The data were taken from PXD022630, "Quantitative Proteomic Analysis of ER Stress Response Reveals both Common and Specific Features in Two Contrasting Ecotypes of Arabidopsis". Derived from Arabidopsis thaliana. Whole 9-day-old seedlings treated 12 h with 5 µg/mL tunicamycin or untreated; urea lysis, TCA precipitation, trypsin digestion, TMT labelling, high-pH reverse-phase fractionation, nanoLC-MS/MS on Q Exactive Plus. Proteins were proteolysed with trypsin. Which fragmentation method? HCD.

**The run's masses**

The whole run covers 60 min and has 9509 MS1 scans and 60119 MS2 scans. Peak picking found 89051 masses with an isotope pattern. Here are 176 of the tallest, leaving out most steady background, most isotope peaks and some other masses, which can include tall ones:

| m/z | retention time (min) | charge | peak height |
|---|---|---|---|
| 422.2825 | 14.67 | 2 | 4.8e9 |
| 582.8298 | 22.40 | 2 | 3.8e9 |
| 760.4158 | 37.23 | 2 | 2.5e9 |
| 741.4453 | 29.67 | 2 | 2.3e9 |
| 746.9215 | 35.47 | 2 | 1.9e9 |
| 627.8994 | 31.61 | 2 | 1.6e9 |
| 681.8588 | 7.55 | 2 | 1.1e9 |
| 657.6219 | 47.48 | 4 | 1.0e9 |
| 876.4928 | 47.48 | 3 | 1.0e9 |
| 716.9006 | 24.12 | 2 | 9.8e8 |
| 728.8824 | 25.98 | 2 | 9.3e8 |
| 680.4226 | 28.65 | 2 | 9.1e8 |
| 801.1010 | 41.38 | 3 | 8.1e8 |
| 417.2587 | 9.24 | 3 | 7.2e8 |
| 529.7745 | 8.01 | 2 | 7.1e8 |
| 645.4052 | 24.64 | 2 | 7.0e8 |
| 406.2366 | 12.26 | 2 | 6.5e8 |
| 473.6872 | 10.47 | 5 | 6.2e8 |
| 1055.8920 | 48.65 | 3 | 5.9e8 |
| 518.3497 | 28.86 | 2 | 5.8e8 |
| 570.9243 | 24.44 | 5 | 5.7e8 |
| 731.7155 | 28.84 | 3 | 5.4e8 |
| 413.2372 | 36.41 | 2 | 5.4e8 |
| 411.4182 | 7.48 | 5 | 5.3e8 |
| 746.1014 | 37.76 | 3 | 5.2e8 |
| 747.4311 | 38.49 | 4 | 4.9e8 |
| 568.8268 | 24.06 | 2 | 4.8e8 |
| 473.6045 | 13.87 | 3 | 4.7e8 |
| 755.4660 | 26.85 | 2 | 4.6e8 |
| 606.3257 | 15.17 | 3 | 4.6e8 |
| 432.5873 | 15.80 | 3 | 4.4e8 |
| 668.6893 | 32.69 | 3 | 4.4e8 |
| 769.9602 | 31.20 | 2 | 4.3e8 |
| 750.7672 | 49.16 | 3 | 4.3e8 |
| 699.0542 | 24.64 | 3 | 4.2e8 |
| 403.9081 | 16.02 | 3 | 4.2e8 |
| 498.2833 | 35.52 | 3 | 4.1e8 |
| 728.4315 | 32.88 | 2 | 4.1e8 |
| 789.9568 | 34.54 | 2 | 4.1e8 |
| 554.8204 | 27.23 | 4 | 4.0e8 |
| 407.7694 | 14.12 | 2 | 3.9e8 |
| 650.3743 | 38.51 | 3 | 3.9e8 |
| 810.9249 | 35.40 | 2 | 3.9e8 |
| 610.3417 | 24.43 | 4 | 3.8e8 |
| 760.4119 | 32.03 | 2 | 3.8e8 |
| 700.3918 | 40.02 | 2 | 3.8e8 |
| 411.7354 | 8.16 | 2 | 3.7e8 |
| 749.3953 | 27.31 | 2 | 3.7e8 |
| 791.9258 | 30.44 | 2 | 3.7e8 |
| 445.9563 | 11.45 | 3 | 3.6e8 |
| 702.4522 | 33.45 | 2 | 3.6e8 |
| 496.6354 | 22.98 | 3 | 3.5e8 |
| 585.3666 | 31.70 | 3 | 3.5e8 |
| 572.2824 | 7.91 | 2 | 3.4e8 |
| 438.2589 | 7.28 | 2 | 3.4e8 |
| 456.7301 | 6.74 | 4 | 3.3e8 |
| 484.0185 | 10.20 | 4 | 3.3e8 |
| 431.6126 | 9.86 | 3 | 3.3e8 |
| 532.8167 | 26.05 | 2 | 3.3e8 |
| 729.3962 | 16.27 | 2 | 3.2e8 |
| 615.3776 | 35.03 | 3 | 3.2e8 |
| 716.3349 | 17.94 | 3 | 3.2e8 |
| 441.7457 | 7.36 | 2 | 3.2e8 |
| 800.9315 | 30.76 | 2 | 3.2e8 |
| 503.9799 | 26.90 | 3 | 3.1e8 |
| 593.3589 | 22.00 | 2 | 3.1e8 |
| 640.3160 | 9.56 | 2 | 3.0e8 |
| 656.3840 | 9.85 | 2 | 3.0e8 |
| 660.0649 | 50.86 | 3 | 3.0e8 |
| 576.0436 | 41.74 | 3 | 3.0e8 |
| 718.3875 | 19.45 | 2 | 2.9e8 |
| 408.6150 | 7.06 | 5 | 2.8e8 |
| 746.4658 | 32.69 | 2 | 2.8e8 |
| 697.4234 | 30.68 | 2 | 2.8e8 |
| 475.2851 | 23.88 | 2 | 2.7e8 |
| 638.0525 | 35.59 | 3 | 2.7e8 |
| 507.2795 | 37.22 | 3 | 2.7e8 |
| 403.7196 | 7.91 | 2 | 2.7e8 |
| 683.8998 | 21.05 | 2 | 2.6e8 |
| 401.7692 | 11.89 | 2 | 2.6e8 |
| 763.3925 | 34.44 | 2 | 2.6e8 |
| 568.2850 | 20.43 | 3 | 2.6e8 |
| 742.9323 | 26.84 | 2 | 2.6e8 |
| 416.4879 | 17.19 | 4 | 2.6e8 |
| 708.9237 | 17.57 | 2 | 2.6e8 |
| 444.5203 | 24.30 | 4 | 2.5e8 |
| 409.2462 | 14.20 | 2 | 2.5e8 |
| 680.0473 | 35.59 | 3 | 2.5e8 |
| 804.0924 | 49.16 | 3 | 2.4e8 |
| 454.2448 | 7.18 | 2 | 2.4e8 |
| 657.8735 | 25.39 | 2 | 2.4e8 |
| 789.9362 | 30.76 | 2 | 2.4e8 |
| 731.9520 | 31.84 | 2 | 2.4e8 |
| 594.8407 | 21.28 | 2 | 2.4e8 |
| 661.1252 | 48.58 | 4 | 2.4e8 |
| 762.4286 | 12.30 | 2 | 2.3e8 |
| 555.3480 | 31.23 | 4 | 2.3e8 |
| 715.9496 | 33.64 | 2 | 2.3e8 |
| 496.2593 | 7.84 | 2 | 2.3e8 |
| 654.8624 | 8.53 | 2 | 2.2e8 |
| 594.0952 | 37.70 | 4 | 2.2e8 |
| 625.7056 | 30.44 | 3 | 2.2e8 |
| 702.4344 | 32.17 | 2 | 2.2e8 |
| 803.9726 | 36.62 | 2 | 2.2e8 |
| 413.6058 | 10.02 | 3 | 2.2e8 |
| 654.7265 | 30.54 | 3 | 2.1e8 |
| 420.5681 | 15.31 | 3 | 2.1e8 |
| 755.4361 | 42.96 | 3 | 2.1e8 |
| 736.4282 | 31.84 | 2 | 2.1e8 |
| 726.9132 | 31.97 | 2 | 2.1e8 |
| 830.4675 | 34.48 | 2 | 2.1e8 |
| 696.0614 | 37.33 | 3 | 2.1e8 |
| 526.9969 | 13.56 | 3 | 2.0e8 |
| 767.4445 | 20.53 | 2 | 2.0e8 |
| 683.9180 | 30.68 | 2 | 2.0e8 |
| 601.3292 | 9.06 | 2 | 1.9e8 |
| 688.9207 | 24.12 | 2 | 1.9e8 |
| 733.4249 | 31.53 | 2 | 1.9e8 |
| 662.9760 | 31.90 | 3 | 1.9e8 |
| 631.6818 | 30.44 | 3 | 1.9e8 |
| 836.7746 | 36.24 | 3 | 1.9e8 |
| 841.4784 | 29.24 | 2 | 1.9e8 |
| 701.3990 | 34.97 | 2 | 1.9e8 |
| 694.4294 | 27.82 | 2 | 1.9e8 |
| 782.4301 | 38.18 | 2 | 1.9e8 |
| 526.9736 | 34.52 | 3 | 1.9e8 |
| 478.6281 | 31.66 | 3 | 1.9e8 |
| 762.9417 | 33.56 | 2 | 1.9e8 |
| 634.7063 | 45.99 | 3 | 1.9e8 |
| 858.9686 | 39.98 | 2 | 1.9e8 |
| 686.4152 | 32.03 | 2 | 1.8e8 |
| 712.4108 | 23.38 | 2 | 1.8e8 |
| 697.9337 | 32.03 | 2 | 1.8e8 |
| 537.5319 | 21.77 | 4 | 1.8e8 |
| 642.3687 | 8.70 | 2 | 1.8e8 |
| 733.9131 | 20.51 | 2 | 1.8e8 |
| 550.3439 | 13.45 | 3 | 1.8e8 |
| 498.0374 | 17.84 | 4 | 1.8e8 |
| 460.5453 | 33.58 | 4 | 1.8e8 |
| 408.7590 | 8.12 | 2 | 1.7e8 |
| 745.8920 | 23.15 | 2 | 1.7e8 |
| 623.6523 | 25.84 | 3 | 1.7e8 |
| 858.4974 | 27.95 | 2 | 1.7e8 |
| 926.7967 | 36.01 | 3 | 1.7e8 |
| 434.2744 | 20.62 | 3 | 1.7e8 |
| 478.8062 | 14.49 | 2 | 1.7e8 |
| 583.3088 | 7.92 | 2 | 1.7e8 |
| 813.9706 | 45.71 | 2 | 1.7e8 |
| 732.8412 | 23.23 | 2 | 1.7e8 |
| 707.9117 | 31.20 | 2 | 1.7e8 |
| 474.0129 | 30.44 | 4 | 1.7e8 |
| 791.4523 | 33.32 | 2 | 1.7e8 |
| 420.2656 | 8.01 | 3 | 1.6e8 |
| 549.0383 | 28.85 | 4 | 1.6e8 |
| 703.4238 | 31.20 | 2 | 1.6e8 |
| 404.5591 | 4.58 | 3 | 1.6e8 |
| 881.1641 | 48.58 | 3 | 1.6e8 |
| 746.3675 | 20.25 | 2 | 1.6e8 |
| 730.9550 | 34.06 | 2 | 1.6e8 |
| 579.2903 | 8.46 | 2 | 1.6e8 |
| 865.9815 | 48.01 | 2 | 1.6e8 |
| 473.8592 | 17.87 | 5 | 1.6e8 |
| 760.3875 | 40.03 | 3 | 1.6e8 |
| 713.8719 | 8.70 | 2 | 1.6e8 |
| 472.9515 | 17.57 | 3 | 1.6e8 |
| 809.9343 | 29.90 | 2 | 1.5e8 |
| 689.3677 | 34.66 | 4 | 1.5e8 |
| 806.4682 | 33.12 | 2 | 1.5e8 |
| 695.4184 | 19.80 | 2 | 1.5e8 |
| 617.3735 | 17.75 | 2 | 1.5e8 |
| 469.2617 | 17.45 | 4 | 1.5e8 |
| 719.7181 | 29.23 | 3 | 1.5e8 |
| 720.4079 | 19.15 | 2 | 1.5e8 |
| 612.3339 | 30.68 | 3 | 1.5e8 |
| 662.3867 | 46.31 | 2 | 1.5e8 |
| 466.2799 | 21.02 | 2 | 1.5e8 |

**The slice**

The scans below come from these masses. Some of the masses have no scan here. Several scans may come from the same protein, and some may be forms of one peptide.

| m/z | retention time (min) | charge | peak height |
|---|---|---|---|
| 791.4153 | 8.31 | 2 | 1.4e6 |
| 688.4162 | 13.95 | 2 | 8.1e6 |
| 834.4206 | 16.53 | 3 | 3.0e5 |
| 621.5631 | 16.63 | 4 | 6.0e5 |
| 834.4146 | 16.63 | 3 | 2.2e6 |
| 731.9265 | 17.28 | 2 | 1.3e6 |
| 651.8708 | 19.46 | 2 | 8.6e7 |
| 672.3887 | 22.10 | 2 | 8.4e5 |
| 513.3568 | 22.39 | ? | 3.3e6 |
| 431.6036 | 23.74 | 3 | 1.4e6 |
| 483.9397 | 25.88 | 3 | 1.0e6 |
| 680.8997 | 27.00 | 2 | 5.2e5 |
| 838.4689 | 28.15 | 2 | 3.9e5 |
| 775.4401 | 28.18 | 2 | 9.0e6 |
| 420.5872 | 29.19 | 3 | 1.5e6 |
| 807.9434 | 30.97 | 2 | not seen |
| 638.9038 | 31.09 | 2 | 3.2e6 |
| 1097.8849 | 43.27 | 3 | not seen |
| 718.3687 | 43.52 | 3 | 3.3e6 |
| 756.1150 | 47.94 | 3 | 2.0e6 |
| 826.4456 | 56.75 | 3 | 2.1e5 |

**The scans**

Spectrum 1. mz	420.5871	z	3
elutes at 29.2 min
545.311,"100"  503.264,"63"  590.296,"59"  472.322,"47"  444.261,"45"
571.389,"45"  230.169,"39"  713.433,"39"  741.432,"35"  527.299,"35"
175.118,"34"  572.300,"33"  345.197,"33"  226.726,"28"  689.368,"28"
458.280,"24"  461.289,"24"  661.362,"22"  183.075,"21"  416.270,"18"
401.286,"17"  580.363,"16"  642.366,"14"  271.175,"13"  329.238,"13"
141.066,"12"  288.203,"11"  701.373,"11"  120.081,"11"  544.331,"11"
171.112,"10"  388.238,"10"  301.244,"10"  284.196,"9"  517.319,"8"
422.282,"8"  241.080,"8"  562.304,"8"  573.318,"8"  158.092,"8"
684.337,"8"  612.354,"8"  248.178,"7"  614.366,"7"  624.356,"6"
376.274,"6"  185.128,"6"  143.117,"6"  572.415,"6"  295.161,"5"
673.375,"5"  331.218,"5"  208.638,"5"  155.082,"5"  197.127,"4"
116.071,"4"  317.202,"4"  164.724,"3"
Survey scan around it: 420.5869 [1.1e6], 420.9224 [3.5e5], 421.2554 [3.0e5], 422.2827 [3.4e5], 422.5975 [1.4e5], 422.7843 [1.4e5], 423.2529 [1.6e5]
Assigned peaks: 175.118 (y1); 288.203 (y2); 401.286 (y3); 472.322 (y4); 571.389 (y5); 331.218 (b1); 388.238 (b2); 503.264 (b3); 590.296 (b4); 689.368 (b5); 158.092 (y1-NH3); 271.175 (y2-NH3); 562.304 (a4); 661.362 (a5); 284.196 (int(VAL)); 230.169 (cleaved tag)
Interpretation: [TMT6plex]-TGDSVVALLR
ID confidence: firm, 99%
From: Pyruvate kinase (AXX17_At5g55530, A0A178UH02)

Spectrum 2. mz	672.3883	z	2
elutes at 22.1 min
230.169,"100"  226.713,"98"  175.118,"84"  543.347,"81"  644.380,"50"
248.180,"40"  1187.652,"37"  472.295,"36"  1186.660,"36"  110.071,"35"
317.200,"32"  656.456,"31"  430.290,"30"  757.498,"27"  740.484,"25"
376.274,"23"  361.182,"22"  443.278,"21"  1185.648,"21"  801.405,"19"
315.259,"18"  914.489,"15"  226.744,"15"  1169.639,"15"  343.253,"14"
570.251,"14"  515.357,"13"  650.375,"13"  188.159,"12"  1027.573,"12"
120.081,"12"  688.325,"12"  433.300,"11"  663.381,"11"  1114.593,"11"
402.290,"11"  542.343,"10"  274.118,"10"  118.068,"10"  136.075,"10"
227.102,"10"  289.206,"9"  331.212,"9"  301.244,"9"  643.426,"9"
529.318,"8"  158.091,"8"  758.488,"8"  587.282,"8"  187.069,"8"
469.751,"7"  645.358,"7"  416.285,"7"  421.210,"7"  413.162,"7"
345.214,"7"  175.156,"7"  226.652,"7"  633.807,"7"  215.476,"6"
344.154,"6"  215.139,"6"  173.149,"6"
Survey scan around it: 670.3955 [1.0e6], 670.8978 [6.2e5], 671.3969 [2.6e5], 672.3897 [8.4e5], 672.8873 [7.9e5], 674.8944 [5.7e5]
Assigned peaks: 175.118 (y1); 361.182 (y3); 587.282 (y5); 688.325 (y6); 801.405 (y7); 914.489 (y8); 1027.573 (y9); 317.200 (b1); 430.290 (b2); 656.456 (b4); 757.498 (b5); 1169.639 (b9); 158.091 (y1-NH3); 344.154 (y3-NH3); 570.251 (y5-NH3); 289.206 (a1); 402.290 (a2); 663.381 (p-H2O^2); 413.162 (int(PEAD)); 230.169 (cleaved tag)
Interpretation: [TMT6plex]-SIILTPEADR
ID confidence: firm, 99%
From: Exostosin GT47 domain-containing protein (AXX17_At1g22540, A0A178WI44)

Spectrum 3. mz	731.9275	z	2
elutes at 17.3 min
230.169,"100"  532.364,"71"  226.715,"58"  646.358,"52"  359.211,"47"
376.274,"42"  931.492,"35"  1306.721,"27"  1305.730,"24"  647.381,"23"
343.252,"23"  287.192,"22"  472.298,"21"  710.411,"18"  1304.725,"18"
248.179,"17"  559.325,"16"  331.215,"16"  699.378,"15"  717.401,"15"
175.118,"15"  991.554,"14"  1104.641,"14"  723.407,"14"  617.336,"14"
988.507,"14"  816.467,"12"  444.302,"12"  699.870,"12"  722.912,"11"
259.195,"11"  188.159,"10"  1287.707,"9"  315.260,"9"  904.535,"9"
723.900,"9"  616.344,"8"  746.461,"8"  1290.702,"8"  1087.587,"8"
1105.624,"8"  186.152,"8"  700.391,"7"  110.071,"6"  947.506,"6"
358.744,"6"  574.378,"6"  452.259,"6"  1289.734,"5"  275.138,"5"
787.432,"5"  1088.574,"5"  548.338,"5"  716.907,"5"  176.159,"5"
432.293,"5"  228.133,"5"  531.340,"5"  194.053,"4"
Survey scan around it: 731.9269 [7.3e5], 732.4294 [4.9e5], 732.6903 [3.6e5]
Assigned peaks: 376.274 (y1); 532.364 (y3); 647.381 (y4); 746.461 (y5); 904.535 (y7); 991.554 (y8); 1104.641 (y9); 359.211 (b1); 472.298 (b2); 559.325 (b3); 616.344 (b4); 717.401 (b5); 816.467 (b6); 931.492 (b7); 988.507 (b8); 1087.587 (b9); 699.378 (b5-H2O); 331.215 (a1); 444.302 (a2); 531.340 (a3); 722.912 (p-H2O^2); 723.407 (p-NH3^2); 230.169 (cleaved tag); 700.391 (b5-H2O+i); 723.900 (p-NH3^2+i); 1088.574 (b9+i)
Interpretation: [TMT6plex]-EISGTVN[Deamidated]GVK[TMT6plex]
ID confidence: firm, 99%
From: Translocase of chloroplast 159, chloroplastic (TOC159, O81283)

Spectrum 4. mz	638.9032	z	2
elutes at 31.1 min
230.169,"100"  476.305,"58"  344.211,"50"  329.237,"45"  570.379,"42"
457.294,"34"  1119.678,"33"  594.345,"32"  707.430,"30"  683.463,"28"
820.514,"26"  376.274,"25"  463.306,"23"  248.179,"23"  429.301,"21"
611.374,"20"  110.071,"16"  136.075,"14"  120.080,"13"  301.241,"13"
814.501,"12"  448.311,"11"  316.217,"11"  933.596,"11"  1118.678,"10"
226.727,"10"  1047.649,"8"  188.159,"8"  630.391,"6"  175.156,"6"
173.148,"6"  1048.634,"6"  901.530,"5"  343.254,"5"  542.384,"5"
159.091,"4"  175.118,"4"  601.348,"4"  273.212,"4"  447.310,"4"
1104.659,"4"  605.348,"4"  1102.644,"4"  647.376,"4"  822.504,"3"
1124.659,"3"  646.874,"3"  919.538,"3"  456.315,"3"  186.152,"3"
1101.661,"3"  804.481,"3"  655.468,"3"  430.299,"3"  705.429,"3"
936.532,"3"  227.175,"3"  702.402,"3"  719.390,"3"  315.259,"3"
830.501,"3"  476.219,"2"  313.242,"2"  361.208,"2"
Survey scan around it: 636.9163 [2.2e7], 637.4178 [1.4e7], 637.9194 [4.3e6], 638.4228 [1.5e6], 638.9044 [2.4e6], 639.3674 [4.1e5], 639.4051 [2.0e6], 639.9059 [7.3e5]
Assigned peaks: 376.274 (y1); 463.306 (y2); 594.345 (y3); 707.430 (y4); 820.514 (y5); 933.596 (y6); 344.211 (b1); 457.294 (b2); 570.379 (b3); 683.463 (b4); 814.501 (b5); 901.530 (b6); 316.217 (a1); 429.301 (a2); 542.384 (a3); 655.468 (a4); 630.391 (p-NH3^2); 227.175 (int(IL)); 230.169 (cleaved tag); 430.299 (a2+i)
Interpretation: [TMT6plex]-NILLMSK[TMT6plex]
ID confidence: firm, 99%
From: Pyruvate kinase (AXX17_At5g55530, A0A178UH02)

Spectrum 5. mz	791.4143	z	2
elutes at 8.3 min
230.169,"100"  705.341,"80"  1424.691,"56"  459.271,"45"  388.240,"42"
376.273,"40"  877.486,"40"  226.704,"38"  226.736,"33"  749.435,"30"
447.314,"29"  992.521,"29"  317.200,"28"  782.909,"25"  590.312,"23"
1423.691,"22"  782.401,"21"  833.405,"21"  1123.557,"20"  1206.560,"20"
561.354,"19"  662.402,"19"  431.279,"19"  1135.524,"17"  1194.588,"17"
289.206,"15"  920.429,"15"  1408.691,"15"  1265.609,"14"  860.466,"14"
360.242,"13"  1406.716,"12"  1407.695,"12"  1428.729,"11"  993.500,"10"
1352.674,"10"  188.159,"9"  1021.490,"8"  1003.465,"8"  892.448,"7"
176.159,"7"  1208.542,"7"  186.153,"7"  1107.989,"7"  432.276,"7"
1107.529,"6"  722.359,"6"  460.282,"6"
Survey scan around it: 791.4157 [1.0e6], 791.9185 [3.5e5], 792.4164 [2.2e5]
Assigned peaks: 376.273 (y1); 447.314 (y2); 561.354 (y3); 662.402 (y4); 749.435 (y5); 877.486 (y6); 992.521 (y7); 1123.557 (y8); 1194.588 (y9); 1265.609 (y10); 317.200 (b1); 388.240 (b2); 459.271 (b3); 590.312 (b4); 705.341 (b5); 833.405 (b6); 920.429 (b7); 1021.490 (b8); 1135.524 (b9); 1206.560 (b10); 860.466 (y6-NH3); 1003.465 (b8-H2O); 289.206 (a1); 360.242 (a2); 431.279 (a3); 892.448 (a7); 1107.529 (a9); 782.401 (p-H2O^2); 782.909 (p-NH3^2); 230.169 (cleaved tag); 432.276 (a3+i); 460.282 (b3+i)
Interpretation: [TMT6plex]-SAAMDQSTNAK[TMT6plex]
ID confidence: firm, 99%
From: Translocase of chloroplast 159, chloroplastic (TOC159, O81283)

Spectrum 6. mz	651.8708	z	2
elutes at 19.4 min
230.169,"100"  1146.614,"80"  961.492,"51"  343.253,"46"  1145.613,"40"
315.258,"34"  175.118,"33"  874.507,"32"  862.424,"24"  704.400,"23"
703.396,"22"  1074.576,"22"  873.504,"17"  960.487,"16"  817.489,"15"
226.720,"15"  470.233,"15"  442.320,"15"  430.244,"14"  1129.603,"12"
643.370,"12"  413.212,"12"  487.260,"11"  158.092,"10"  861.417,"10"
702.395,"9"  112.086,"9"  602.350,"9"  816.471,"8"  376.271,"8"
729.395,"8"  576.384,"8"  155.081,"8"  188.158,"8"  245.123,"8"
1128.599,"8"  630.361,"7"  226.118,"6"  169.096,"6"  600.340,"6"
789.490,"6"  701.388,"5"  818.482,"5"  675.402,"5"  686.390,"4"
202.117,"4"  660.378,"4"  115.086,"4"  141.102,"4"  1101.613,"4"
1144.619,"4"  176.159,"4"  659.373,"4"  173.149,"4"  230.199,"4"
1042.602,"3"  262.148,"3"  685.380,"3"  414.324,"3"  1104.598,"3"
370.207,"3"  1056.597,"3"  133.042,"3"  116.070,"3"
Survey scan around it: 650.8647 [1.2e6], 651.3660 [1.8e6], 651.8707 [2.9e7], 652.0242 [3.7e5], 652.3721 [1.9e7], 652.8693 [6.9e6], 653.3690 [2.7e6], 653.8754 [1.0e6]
Assigned peaks: 175.118 (y1); 262.148 (y2); 430.244 (y4); 487.260 (y5); 600.340 (y6); 701.388 (y7); 861.417 (y8); 960.487 (y9); 343.253 (b1); 442.320 (b2); 602.350 (b3); 703.396 (b4); 816.471 (b5); 873.504 (b6); 158.092 (y1-NH3); 245.123 (y2-NH3); 413.212 (y4-NH3); 470.233 (y5-NH3); 685.380 (b4-H2O); 315.258 (a1); 414.324 (a2); 675.402 (a4); 226.118 (int(GPA)); 112.086 (immonium R-NH3); 133.042 (immonium C(cam)); 230.169 (cleaved tag)
Interpretation: [TMT6plex]-IVC[Carbamidomethyl]TLGPASR
ID confidence: firm, 99%
From: Pyruvate kinase (AXX17_At5g55530, A0A178UH02)

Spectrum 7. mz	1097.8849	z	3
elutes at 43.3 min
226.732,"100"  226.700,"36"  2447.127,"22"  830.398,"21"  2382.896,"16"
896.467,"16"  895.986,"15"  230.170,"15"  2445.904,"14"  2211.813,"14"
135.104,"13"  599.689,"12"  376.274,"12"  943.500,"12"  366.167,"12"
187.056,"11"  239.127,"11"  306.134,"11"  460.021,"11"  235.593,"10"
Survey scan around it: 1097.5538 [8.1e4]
Assigned peaks: no assignments
Interpretation: unknown

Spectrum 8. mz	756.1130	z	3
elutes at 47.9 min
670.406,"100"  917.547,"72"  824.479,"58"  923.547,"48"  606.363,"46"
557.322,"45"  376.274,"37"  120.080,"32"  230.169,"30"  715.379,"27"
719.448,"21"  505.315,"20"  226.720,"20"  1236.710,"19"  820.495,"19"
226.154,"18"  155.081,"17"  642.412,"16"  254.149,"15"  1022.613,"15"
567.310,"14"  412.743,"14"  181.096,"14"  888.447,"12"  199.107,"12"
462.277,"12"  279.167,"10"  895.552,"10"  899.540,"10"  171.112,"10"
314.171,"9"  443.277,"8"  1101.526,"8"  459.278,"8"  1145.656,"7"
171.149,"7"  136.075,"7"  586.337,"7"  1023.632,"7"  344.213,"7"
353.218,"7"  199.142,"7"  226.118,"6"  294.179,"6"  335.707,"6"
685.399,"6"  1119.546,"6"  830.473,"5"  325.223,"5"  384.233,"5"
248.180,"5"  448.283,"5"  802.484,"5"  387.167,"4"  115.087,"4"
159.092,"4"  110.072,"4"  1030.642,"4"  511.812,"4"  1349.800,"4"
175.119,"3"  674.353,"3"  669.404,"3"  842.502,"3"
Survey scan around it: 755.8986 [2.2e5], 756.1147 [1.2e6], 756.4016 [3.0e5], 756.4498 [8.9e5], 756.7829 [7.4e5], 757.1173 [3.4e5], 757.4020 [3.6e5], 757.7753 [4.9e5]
Assigned peaks: 376.274 (y1); 505.315 (y2); 606.363 (y3); 719.448 (y4); 820.495 (y5); 917.547 (y6); 459.278 (y6^2); 1145.656 (y8); 344.213 (b1); 443.277 (b2); 557.322 (b3); 670.406 (b4); 824.479 (b6); 923.547 (b7); 1022.613 (b8); 1236.710 (b10); 1349.800 (b11); 802.484 (y5-H2O); 899.540 (y6-H2O); 642.412 (a4); 895.552 (a7); 155.081 (int(PG)); 171.112 (int(PT-CO)); 171.149 (int(VV-CO)); 181.096 (int(PT-H2O)); 199.107 (int(PT)); 199.142 (int(VV)); 254.149 (int(PGV)); 314.171 (int(VVD)); 353.218 (int(PGVV)); 567.310 (int(PGVVVD)); 230.169 (cleaved tag); 1023.632 (b8+i)
Interpretation: [TMT6plex]-NVNLPGVVVDLPTLTEK[TMT6plex]
ID confidence: firm, 99%
From: Pyruvate kinase (AXX17_At5g55530, A0A178UH02)

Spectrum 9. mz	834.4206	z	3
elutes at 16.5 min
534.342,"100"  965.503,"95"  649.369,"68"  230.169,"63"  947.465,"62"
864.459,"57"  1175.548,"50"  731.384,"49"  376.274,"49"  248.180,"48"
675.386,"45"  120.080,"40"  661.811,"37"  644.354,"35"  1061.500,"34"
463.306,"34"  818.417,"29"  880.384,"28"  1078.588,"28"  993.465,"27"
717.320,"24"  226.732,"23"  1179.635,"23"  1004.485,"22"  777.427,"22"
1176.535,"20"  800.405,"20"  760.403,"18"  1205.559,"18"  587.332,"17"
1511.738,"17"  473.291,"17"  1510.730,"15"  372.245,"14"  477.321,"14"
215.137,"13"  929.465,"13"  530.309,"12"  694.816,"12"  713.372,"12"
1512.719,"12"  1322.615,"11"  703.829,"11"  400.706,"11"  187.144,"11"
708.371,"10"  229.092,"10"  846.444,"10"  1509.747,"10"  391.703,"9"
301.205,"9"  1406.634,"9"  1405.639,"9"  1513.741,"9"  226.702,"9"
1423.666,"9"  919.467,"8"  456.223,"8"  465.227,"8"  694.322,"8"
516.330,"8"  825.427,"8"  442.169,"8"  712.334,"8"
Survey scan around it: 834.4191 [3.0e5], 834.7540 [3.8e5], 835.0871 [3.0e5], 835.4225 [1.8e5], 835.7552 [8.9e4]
Assigned peaks: 376.274 (y1); 477.321 (y2); 534.342 (y3); 649.369 (y4); 777.427 (y5); 864.459 (y6); 965.503 (y7); 1078.588 (y8); 1179.635 (y9); 301.205 (b1); 372.245 (b2); 473.291 (b3); 530.309 (b4); 587.332 (b5); 644.354 (b6); 731.384 (b7); 818.417 (b8); 947.465 (b9); 1004.485 (b10); 1061.500 (b11); 1175.548 (b12); 1322.615 (b13); 1423.666 (b14); 516.330 (y3-H2O); 760.403 (y5-NH3); 846.444 (y6-H2O); 713.372 (b7-H2O); 800.405 (b8-H2O); 1405.639 (b14-H2O); 1406.634 (b14-NH3); 919.467 (a9); 187.144 (int(TI-CO)); 215.137 (int(TI)); 229.092 (int(GGN)); 120.080 (immonium F); 230.169 (cleaved tag); 1176.535 (b12+i)
Interpretation: [TMT6plex]-AATGGGSSEGGNFTITSQDGTK[TMT6plex]
ID confidence: firm, 99%
From: Translocase of chloroplast 159, chloroplastic (TOC159, O81283)

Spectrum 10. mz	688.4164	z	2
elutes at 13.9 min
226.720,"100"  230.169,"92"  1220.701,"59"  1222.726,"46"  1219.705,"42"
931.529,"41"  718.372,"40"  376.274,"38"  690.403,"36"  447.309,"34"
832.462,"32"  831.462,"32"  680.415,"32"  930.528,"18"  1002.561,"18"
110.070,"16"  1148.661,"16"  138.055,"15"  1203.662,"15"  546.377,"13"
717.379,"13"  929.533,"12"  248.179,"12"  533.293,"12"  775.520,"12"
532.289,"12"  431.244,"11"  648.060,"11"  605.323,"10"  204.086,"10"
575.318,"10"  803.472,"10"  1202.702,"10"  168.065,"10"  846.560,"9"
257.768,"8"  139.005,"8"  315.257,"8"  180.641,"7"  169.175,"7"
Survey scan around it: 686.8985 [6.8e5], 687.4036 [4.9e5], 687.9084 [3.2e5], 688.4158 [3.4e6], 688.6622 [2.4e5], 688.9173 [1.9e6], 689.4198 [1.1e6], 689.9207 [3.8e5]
Assigned peaks: 376.274 (y1); 447.309 (y2); 546.377 (y3); 431.244 (b3); 532.289 (b4); 717.379 (b6); 929.533 (b8); 230.169 (cleaved tag)
Interpretation: [TMT6plex]-GGSTANLVAK[TMT6plex]
ID confidence: good, 90%
From: a variant or close relative of Pyruvate kinase (AXX17_At5g55530, A0A178UH02)

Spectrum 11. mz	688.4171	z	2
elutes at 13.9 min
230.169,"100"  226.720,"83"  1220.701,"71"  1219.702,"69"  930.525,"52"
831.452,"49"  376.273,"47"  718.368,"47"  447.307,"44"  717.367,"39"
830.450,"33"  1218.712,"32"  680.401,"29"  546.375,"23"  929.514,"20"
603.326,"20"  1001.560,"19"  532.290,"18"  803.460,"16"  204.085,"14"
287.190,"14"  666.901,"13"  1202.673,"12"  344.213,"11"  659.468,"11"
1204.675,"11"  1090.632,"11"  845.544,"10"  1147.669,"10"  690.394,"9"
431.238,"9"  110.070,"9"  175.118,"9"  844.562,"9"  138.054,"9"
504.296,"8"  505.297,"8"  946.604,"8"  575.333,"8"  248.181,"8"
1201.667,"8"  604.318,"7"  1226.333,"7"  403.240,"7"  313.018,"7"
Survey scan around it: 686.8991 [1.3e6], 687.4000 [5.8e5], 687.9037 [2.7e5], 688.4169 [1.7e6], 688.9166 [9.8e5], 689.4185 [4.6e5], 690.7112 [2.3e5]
Same precursor as scan 10 and at about the same time. Recurring here: scan 10's b3, b4, b6, b8, y1, y2 and y3.
Assigned peaks: 376.273 (y1); 447.307 (y2); 546.375 (y3); 659.468 (y4); 287.190 (b1); 344.213 (b2); 431.238 (b3); 532.290 (b4); 603.326 (b5); 717.367 (b6); 830.450 (b7); 929.514 (b8); 403.240 (a3); 504.296 (a4); 575.333 (a5); 230.169 (cleaved tag)
Interpretation: [TMT6plex]-GGSTANLVAK[TMT6plex]
ID confidence: firm, 99%
From: a variant or close relative of Pyruvate kinase (AXX17_At5g55530, A0A178UH02)

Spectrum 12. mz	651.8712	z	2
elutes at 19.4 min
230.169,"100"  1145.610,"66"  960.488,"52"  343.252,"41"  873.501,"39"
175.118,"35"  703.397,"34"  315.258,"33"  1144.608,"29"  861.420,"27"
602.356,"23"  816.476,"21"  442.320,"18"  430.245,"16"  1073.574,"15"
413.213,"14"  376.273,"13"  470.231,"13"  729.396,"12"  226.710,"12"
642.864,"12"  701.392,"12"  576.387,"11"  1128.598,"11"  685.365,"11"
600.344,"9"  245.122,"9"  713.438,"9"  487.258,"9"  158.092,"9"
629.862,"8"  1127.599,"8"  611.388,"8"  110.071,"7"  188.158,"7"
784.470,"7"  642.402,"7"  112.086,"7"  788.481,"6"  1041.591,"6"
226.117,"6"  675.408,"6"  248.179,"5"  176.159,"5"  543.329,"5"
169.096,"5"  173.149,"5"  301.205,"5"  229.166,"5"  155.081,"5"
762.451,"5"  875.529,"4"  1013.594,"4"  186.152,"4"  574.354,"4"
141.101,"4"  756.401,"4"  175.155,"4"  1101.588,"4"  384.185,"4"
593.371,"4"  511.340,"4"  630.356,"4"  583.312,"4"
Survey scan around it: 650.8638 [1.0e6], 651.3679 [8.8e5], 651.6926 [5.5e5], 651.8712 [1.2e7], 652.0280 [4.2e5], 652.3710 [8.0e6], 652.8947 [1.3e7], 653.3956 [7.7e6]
The same precursor as scan 6 and at about the same time. Recurring here: that scan's b5, b6, y1, y5, y6, y7, y8 and y9.
Assigned peaks: 175.118 (y1); 487.258 (y5); 600.344 (y6); 701.392 (y7); 861.420 (y8); 960.488 (y9); 343.252 (b1); 442.320 (b2); 602.356 (b3); 703.397 (b4); 816.476 (b5); 873.501 (b6); 1041.591 (b8); 158.092 (y1-NH3); 245.122 (y2-NH3); 413.213 (y4-NH3); 470.231 (y5-NH3); 583.312 (y6-NH3); 315.258 (a1); 574.354 (a3); 675.408 (a4); 788.481 (a5); 1013.594 (a8); 642.864 (p-H2O^2); 141.101 (int(PA-CO)); 155.081 (int(GP)); 169.096 (int(PA)); 226.117 (int(GPA)); 112.086 (immonium R-NH3); 230.169 (cleaved tag)
Interpretation: [TMT6plex]-IVC[Carbamidomethyl]TLGPASR
ID confidence: firm, 99%
From: Pyruvate kinase (AXX17_At5g55530, A0A178UH02)

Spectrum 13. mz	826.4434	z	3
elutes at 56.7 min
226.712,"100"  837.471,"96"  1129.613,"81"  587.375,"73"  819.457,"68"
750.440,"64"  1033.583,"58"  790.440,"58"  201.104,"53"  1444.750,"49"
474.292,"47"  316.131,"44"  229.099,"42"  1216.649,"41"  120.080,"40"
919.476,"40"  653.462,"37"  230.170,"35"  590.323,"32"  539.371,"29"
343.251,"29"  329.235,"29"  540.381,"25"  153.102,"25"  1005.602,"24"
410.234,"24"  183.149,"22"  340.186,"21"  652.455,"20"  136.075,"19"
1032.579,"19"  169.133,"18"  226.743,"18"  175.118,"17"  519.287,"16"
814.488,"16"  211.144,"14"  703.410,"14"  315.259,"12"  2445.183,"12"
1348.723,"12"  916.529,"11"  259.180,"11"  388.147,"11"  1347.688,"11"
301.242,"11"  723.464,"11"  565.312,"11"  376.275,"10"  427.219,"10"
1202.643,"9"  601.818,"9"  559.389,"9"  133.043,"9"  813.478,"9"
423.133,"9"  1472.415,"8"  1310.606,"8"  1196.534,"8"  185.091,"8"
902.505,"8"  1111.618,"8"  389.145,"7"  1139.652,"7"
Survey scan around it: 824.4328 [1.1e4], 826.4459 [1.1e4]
Assigned peaks: 175.118 (y1); 519.287 (y5); 590.323 (y6); 703.410 (y7); 790.440 (y8); 919.476 (y9); 1032.579 (y10); 1129.613 (y11); 565.312 (y11^2); 1216.649 (y12); 1347.688 (y13); 1444.750 (y14); 343.251 (b1); 474.292 (b2); 587.375 (b3); 750.440 (b4); 837.471 (b5); 1033.583 (b7); 1348.723 (b10); 1111.618 (y11-H2O); 819.457 (b5-H2O); 916.529 (b6-H2O); 315.259 (a1); 559.389 (a3); 1005.602 (a7); 183.149 (int(PL-CO)); 185.091 (int(SP)); 201.104 (int(PM-CO)); 211.144 (int(PL)); 229.099 (int(PM)); 316.131 (int(PMS)); 340.186 (int(PLE)); 427.219 (int(SPLE)); 136.075 (immonium Y); 230.170 (cleaved tag)
Interpretation: [TMT6plex]-IMLYSPVPMSPLESLASSAVR
ID confidence: firm, 99%
From: Pyruvate kinase (AXX17_At5g55530, A0A178UH02)

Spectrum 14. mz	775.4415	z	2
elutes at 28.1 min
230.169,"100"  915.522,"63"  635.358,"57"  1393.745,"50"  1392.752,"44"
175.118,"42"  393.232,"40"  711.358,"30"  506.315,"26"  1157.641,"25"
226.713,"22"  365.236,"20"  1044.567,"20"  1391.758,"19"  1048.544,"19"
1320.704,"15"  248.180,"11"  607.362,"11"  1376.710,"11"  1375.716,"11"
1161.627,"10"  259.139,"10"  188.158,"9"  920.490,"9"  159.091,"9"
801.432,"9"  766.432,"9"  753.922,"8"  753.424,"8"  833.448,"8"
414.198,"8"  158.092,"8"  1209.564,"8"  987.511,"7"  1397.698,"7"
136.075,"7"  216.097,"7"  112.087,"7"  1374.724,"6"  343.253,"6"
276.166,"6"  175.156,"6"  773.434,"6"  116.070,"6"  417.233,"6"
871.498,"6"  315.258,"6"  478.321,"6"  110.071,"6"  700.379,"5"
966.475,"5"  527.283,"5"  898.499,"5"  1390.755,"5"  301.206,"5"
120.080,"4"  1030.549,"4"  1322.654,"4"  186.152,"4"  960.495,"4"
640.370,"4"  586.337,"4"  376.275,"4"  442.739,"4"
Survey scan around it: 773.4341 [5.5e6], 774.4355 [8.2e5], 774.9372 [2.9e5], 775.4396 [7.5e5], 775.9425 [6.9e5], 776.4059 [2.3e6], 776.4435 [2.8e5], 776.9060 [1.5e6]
Assigned peaks: 175.118 (y1); 276.166 (y2); 915.522 (y8); 1044.567 (y9); 1157.641 (y10); 393.232 (b1); 506.315 (b2); 635.358 (b3); 833.448 (b5); 920.490 (b6); 1048.544 (b7); 1161.627 (b8); 158.092 (y1-NH3); 259.139 (y2-NH3); 898.499 (y8-NH3); 365.236 (a1); 478.321 (a2); 607.362 (a3); 766.432 (p-H2O^2); 216.097 (int(SQ)); 414.198 (int(PTSQ)); 527.283 (int(PTSQL)); 640.370 (int(PTSQLL)); 112.087 (immonium R-NH3); 136.075 (immonium Y); 230.169 (cleaved tag)
Interpretation: [TMT6plex]-YLEPTSQLLTR
ID confidence: firm, 99%
From: Translocase of chloroplast 159, chloroplastic (TOC159, O81283)

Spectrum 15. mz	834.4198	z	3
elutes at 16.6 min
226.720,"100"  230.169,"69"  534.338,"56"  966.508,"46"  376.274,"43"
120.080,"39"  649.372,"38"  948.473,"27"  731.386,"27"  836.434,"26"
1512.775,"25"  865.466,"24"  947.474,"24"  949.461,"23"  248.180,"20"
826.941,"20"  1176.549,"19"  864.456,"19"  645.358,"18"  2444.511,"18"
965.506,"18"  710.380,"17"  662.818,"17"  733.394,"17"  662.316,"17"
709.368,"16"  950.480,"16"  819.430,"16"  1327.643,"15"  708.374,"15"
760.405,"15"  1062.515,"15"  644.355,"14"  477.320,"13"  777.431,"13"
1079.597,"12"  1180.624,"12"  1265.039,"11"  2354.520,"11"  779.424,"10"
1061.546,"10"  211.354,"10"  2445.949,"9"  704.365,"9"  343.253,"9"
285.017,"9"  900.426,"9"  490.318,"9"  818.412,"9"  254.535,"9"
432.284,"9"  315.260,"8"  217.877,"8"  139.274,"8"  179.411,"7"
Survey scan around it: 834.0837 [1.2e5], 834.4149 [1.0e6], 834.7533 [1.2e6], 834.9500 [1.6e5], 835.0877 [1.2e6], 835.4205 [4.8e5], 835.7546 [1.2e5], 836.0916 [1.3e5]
The same precursor as scan 9 and at about the same time. Recurring here: that scan's b9, y1, y2, y3, y4, y5, y6 and y7.
Assigned peaks: 376.274 (y1); 477.320 (y2); 534.338 (y3); 649.372 (y4); 777.431 (y5); 864.456 (y6); 965.506 (y7); 644.355 (b6); 731.386 (b7); 818.412 (b8); 947.474 (b9); 760.405 (y5-NH3); 948.473 (y7-NH3); 949.461 (y17-NH3^2); 120.080 (immonium F); 230.169 (cleaved tag)
Interpretation: [TMT6plex]-AATGGGSSEGGNFTITSQDGTK[TMT6plex]
ID confidence: firm, 99%
From: Translocase of chloroplast 159, chloroplastic (TOC159, O81283)

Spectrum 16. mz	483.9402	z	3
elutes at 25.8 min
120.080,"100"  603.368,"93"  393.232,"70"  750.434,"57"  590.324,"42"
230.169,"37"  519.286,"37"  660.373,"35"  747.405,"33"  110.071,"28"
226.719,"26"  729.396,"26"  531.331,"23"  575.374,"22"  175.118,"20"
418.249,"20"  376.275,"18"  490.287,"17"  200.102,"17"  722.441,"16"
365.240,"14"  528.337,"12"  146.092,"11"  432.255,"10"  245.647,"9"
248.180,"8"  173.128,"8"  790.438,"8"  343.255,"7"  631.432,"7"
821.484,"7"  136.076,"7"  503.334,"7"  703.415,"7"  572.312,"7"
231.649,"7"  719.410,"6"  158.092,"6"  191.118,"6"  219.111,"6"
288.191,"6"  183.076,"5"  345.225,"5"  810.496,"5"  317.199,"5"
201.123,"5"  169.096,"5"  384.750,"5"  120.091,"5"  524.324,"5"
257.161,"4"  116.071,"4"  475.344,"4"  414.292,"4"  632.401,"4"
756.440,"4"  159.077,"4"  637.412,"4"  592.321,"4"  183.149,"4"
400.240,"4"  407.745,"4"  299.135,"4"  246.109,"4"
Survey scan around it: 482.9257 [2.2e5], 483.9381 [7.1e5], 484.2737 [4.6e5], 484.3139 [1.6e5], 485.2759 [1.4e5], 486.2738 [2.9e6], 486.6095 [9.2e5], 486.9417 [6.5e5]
Assigned peaks: 175.118 (y1); 345.225 (y3); 432.255 (y4); 519.286 (y5); 590.324 (y6); 790.438 (y8); 317.199 (b1); 418.249 (b2); 531.331 (b3); 660.373 (b4); 747.405 (b5); 158.092 (y1-NH3); 257.161 (y2-NH3); 572.312 (y6-H2O); 400.240 (b2-H2O); 729.396 (b5-H2O); 503.334 (a3); 719.410 (a5); 246.109 (int(ASS)); 230.169 (cleaved tag)
Interpretation: [TMT6plex]-STLESLASSAVR
ID confidence: firm, 99%
From: a variant or close relative of Pyruvate kinase (AXX17_At5g55530, A0A178UH02)

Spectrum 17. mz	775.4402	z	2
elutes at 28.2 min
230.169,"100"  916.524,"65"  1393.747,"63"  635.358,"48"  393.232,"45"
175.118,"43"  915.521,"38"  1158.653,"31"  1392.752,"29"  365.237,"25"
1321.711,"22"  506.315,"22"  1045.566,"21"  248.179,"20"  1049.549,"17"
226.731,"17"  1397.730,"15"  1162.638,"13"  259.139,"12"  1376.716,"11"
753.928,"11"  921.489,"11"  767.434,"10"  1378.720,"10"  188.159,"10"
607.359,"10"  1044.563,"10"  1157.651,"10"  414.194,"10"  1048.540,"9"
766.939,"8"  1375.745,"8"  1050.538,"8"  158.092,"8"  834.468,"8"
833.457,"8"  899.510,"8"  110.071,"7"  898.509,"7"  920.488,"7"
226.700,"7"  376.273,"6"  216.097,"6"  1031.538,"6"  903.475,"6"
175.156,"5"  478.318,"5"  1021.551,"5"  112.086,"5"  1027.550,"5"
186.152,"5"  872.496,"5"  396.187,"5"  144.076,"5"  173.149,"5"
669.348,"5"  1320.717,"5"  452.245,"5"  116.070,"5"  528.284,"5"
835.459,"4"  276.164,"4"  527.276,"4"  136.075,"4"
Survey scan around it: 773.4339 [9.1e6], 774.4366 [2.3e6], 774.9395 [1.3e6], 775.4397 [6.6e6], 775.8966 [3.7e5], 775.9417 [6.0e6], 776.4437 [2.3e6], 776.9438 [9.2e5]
The same precursor as scan 14 and at about the same time. Shared peaks include scan 14's b5, b6, b7, y1, y2, y8, y9 and y10.
Assigned peaks: 175.118 (y1); 276.164 (y2); 915.521 (y8); 1044.563 (y9); 1157.651 (y10); 393.232 (b1); 506.315 (b2); 635.358 (b3); 833.457 (b5); 920.488 (b6); 1048.540 (b7); 158.092 (y1-NH3); 259.139 (y2-NH3); 365.237 (a1); 478.318 (a2); 607.359 (a3); 414.194 (int(PTSQ)); 527.276 (int(PTSQL)); 112.086 (immonium R-NH3); 136.075 (immonium Y); 230.169 (cleaved tag); 834.468 (b5+i); 835.459 (b5+2i)
Interpretation: [TMT6plex]-YLEPTSQLLTR
ID confidence: firm, 99%
From: Translocase of chloroplast 159, chloroplastic (TOC159, O81283)

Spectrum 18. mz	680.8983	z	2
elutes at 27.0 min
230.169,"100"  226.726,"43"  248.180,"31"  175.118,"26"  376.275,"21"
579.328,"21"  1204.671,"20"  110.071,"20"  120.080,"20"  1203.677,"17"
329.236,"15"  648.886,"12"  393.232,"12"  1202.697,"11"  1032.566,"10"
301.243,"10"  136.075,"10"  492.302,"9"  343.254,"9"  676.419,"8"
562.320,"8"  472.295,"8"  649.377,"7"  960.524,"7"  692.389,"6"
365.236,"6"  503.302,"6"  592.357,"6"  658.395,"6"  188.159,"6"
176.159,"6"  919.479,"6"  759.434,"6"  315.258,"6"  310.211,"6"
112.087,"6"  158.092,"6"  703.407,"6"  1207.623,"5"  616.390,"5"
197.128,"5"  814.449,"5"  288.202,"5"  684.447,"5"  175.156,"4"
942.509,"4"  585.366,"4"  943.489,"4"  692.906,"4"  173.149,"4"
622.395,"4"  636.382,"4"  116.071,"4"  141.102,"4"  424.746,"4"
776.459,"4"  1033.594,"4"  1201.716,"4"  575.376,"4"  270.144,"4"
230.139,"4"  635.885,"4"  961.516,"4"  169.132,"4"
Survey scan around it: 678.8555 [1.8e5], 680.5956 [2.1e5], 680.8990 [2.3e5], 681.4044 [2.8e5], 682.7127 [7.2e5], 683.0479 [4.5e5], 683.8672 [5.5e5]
Assigned peaks: 175.118 (y1); 288.202 (y2); 703.407 (y6); 919.479 (y8); 1032.566 (y9); 329.236 (b1); 658.395 (b4); 759.434 (b5); 960.524 (b7); 158.092 (y1-NH3); 942.509 (b7-H2O); 943.489 (b7-NH3); 301.243 (a1); 112.087 (immonium R-NH3); 230.169 (cleaved tag); 961.516 (b7+i)
Interpretation: [TMT6plex]-VLSETNSLLR
ID confidence: firm, 99%
From: Translocase of chloroplast 159, chloroplastic (TOC159, O81283)

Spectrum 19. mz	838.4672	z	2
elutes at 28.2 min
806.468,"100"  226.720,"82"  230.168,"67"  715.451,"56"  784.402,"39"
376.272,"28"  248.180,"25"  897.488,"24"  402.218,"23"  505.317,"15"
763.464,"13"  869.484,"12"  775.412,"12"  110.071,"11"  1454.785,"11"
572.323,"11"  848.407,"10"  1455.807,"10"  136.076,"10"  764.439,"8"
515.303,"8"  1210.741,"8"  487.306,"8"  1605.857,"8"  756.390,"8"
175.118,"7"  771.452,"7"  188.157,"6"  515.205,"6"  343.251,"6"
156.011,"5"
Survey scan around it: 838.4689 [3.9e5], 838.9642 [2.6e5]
Assigned peaks: 376.272 (y1); 505.317 (y2); 715.451 (y4); 402.218 (b2); 515.303 (b3); 572.323 (b4); 848.407 (b6); 784.402 (b6-CH4SO); 897.488 (b7-CH4SO); 487.306 (a3); 806.468 (p-CH4SO^2); 230.168 (cleaved tag)
Interpretation: [TMT6plex]-GDLGM[Oxidation]EIPIEK[TMT6plex]
ID confidence: firm, 99%
From: Pyruvate kinase (AXX17_At5g55530, A0A178UH02)

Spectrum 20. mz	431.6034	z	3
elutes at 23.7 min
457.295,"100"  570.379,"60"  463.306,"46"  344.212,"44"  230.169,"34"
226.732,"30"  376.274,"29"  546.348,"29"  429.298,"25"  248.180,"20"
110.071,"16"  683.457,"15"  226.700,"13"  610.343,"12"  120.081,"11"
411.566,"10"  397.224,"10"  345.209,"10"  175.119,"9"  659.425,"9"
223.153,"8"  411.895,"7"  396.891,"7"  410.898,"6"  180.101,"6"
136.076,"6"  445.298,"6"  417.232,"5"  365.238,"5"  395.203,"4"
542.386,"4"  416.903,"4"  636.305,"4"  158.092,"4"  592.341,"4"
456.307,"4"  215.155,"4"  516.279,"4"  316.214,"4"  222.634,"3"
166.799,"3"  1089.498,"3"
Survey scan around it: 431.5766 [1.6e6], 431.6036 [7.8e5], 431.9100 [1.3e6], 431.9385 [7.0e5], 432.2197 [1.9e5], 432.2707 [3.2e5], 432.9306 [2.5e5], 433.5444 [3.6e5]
Compared with scan 4, this peptide measures about 16.00 Da heavier. Recurring here: scan 4's b1, b2, b3, b4, y1 and y2. Moved by the same mass: scan 4's y3 to 610.343.
Assigned peaks: 376.274 (y1); 463.306 (y2); 610.343 (y3); 344.212 (b1); 457.295 (b2); 570.379 (b3); 683.457 (b4); 445.298 (y2-H2O); 223.153 (y2-H2O^2); 546.348 (y3-CH4SO); 659.425 (y4-CH4SO); 316.214 (a1); 429.298 (a2); 542.386 (a3); 230.169 (cleaved tag); 345.209 (b1+i)
Interpretation: [TMT6plex]-NILLM[Oxidation]SK[TMT6plex]
ID confidence: firm, 99%
From: Pyruvate kinase (AXX17_At5g55530, A0A178UH02)

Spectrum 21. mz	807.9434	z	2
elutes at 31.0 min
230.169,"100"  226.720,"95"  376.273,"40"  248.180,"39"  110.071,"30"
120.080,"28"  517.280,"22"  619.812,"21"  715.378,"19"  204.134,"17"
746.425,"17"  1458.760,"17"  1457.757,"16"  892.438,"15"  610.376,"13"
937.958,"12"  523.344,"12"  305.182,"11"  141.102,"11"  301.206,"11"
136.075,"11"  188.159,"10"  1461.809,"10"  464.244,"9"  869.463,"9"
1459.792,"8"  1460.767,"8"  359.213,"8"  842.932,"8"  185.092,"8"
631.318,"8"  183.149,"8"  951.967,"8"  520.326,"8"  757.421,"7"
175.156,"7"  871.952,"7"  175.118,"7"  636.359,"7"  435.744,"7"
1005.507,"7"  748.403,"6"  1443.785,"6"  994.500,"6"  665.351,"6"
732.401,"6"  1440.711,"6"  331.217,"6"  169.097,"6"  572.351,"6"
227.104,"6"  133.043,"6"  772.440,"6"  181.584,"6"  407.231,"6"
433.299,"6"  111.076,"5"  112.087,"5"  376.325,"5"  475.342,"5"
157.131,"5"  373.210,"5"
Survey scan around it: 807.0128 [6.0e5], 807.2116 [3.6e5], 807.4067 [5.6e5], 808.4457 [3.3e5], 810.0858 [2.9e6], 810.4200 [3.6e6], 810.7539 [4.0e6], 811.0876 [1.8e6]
Assigned peaks: 376.273 (y1); 523.344 (y2); 610.376 (y3); 301.206 (b1); 517.280 (b3); 631.318 (b4); 892.438 (b6); 1005.507 (b7); 120.080 (immonium F); 230.169 (cleaved tag)
Interpretation: [TMT6plex]-ATDNFNLSFK[TMT6plex]
ID confidence: firm, 99%
From: peptidylprolyl isomerase (AT9943_LOCUS11685, A0A7G2EN97)

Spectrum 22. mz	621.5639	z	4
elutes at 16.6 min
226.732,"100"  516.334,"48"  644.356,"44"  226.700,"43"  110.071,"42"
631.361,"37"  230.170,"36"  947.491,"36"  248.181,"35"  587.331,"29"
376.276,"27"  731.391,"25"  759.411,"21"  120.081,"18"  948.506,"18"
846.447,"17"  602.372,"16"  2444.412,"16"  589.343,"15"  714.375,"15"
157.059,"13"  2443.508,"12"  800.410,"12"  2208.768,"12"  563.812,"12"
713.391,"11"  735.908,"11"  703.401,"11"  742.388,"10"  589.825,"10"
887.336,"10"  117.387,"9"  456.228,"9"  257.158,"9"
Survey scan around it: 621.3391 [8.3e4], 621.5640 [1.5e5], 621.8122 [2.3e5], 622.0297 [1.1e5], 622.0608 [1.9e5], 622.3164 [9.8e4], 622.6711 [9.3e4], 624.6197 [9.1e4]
Assigned peaks: 376.276 (y1); 516.334 (y3); 631.361 (y4); 759.411 (y5); 846.447 (y6); 587.331 (b5); 644.356 (b6); 731.391 (b7); 742.388 (y5-NH3); 713.391 (b7-H2O); 800.410 (b8-H2O); 703.401 (a7); 120.081 (immonium F); 230.170 (cleaved tag)
Interpretation: [TMT6plex]-AATGGGSSEGGNFTITSQDGT[Dehydrated]K[TMT6plex]
ID confidence: tentative, 40%
Runners-up: none of these (tentative, 60%)
From: Translocase of chloroplast 159, chloroplastic (TOC159, O81283), if the peptide is right

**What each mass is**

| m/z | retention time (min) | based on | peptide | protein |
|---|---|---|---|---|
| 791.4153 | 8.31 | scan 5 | [TMT6plex]-SAAMDQSTNAK[TMT6plex] | TOC159 |
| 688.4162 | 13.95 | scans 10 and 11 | [TMT6plex]-GGSTANLVAK[TMT6plex] | a variant or close relative of Pyruvate kinase (A0A178UH02) |
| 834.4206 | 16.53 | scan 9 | [TMT6plex]-AATGGGSSEGGNFTITSQDGTK[TMT6plex] | TOC159 |
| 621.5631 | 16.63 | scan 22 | [TMT6plex]-AATGGGSSEGGNFTITSQDGT[Dehydrated]K[TMT6plex] (only a guess) | TOC159, if the peptide is right |
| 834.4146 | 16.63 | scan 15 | [TMT6plex]-AATGGGSSEGGNFTITSQDGTK[TMT6plex] | TOC159 |
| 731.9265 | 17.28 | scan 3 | [TMT6plex]-EISGTVN[Deamidated]GVK[TMT6plex] | TOC159 |
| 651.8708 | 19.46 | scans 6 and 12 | [TMT6plex]-IVC[Carbamidomethyl]TLGPASR | Pyruvate kinase (A0A178UH02) |
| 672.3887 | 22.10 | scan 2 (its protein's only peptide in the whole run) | [TMT6plex]-SIILTPEADR | Exostosin GT47 domain-containing protein (A0A178WI44) (rests on one peptide) |
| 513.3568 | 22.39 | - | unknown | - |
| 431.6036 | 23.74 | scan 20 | [TMT6plex]-NILLM[Oxidation]SK[TMT6plex] | Pyruvate kinase (A0A178UH02) |
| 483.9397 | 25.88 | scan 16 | [TMT6plex]-STLESLASSAVR | a variant or close relative of Pyruvate kinase (A0A178UH02) |
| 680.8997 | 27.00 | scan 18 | [TMT6plex]-VLSETNSLLR | TOC159 |
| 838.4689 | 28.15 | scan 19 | [TMT6plex]-GDLGM[Oxidation]EIPIEK[TMT6plex] | Pyruvate kinase (A0A178UH02) |
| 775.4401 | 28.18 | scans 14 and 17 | [TMT6plex]-YLEPTSQLLTR | TOC159 |
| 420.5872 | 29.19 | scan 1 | [TMT6plex]-TGDSVVALLR | Pyruvate kinase (A0A178UH02) |
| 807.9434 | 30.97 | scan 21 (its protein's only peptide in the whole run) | [TMT6plex]-ATDNFNLSFK[TMT6plex] | peptidylprolyl isomerase (A0A7G2EN97) (rests on one peptide) |
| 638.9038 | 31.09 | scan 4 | [TMT6plex]-NILLMSK[TMT6plex] | Pyruvate kinase (A0A178UH02) |
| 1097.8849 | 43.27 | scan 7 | unknown | - |
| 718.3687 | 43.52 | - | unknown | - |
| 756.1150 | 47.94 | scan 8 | [TMT6plex]-NVNLPGVVVDLPTLTEK[TMT6plex] | Pyruvate kinase (A0A178UH02) |
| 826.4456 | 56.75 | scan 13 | [TMT6plex]-IMLYSPVPMSPLESLASSAVR | Pyruvate kinase (A0A178UH02) |

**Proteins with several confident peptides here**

- Scans 1, 4, 6, 8, 10, 11, 12, 13, 16, 19 and 20: 8 peptides of Pyruvate kinase (AXX17_At5g55530, A0A178UH02) or of its close relatives.
- Scans 3, 5, 9, 14, 15, 17 and 18: 5 peptides of Translocase of chloroplast 159, chloroplastic (TOC159, O81283). These scans cover residues 712-733, 895-904, 915-925, 1069-1078 and 1249-1259 of its 1503 residues. Scan 22 may belong here too.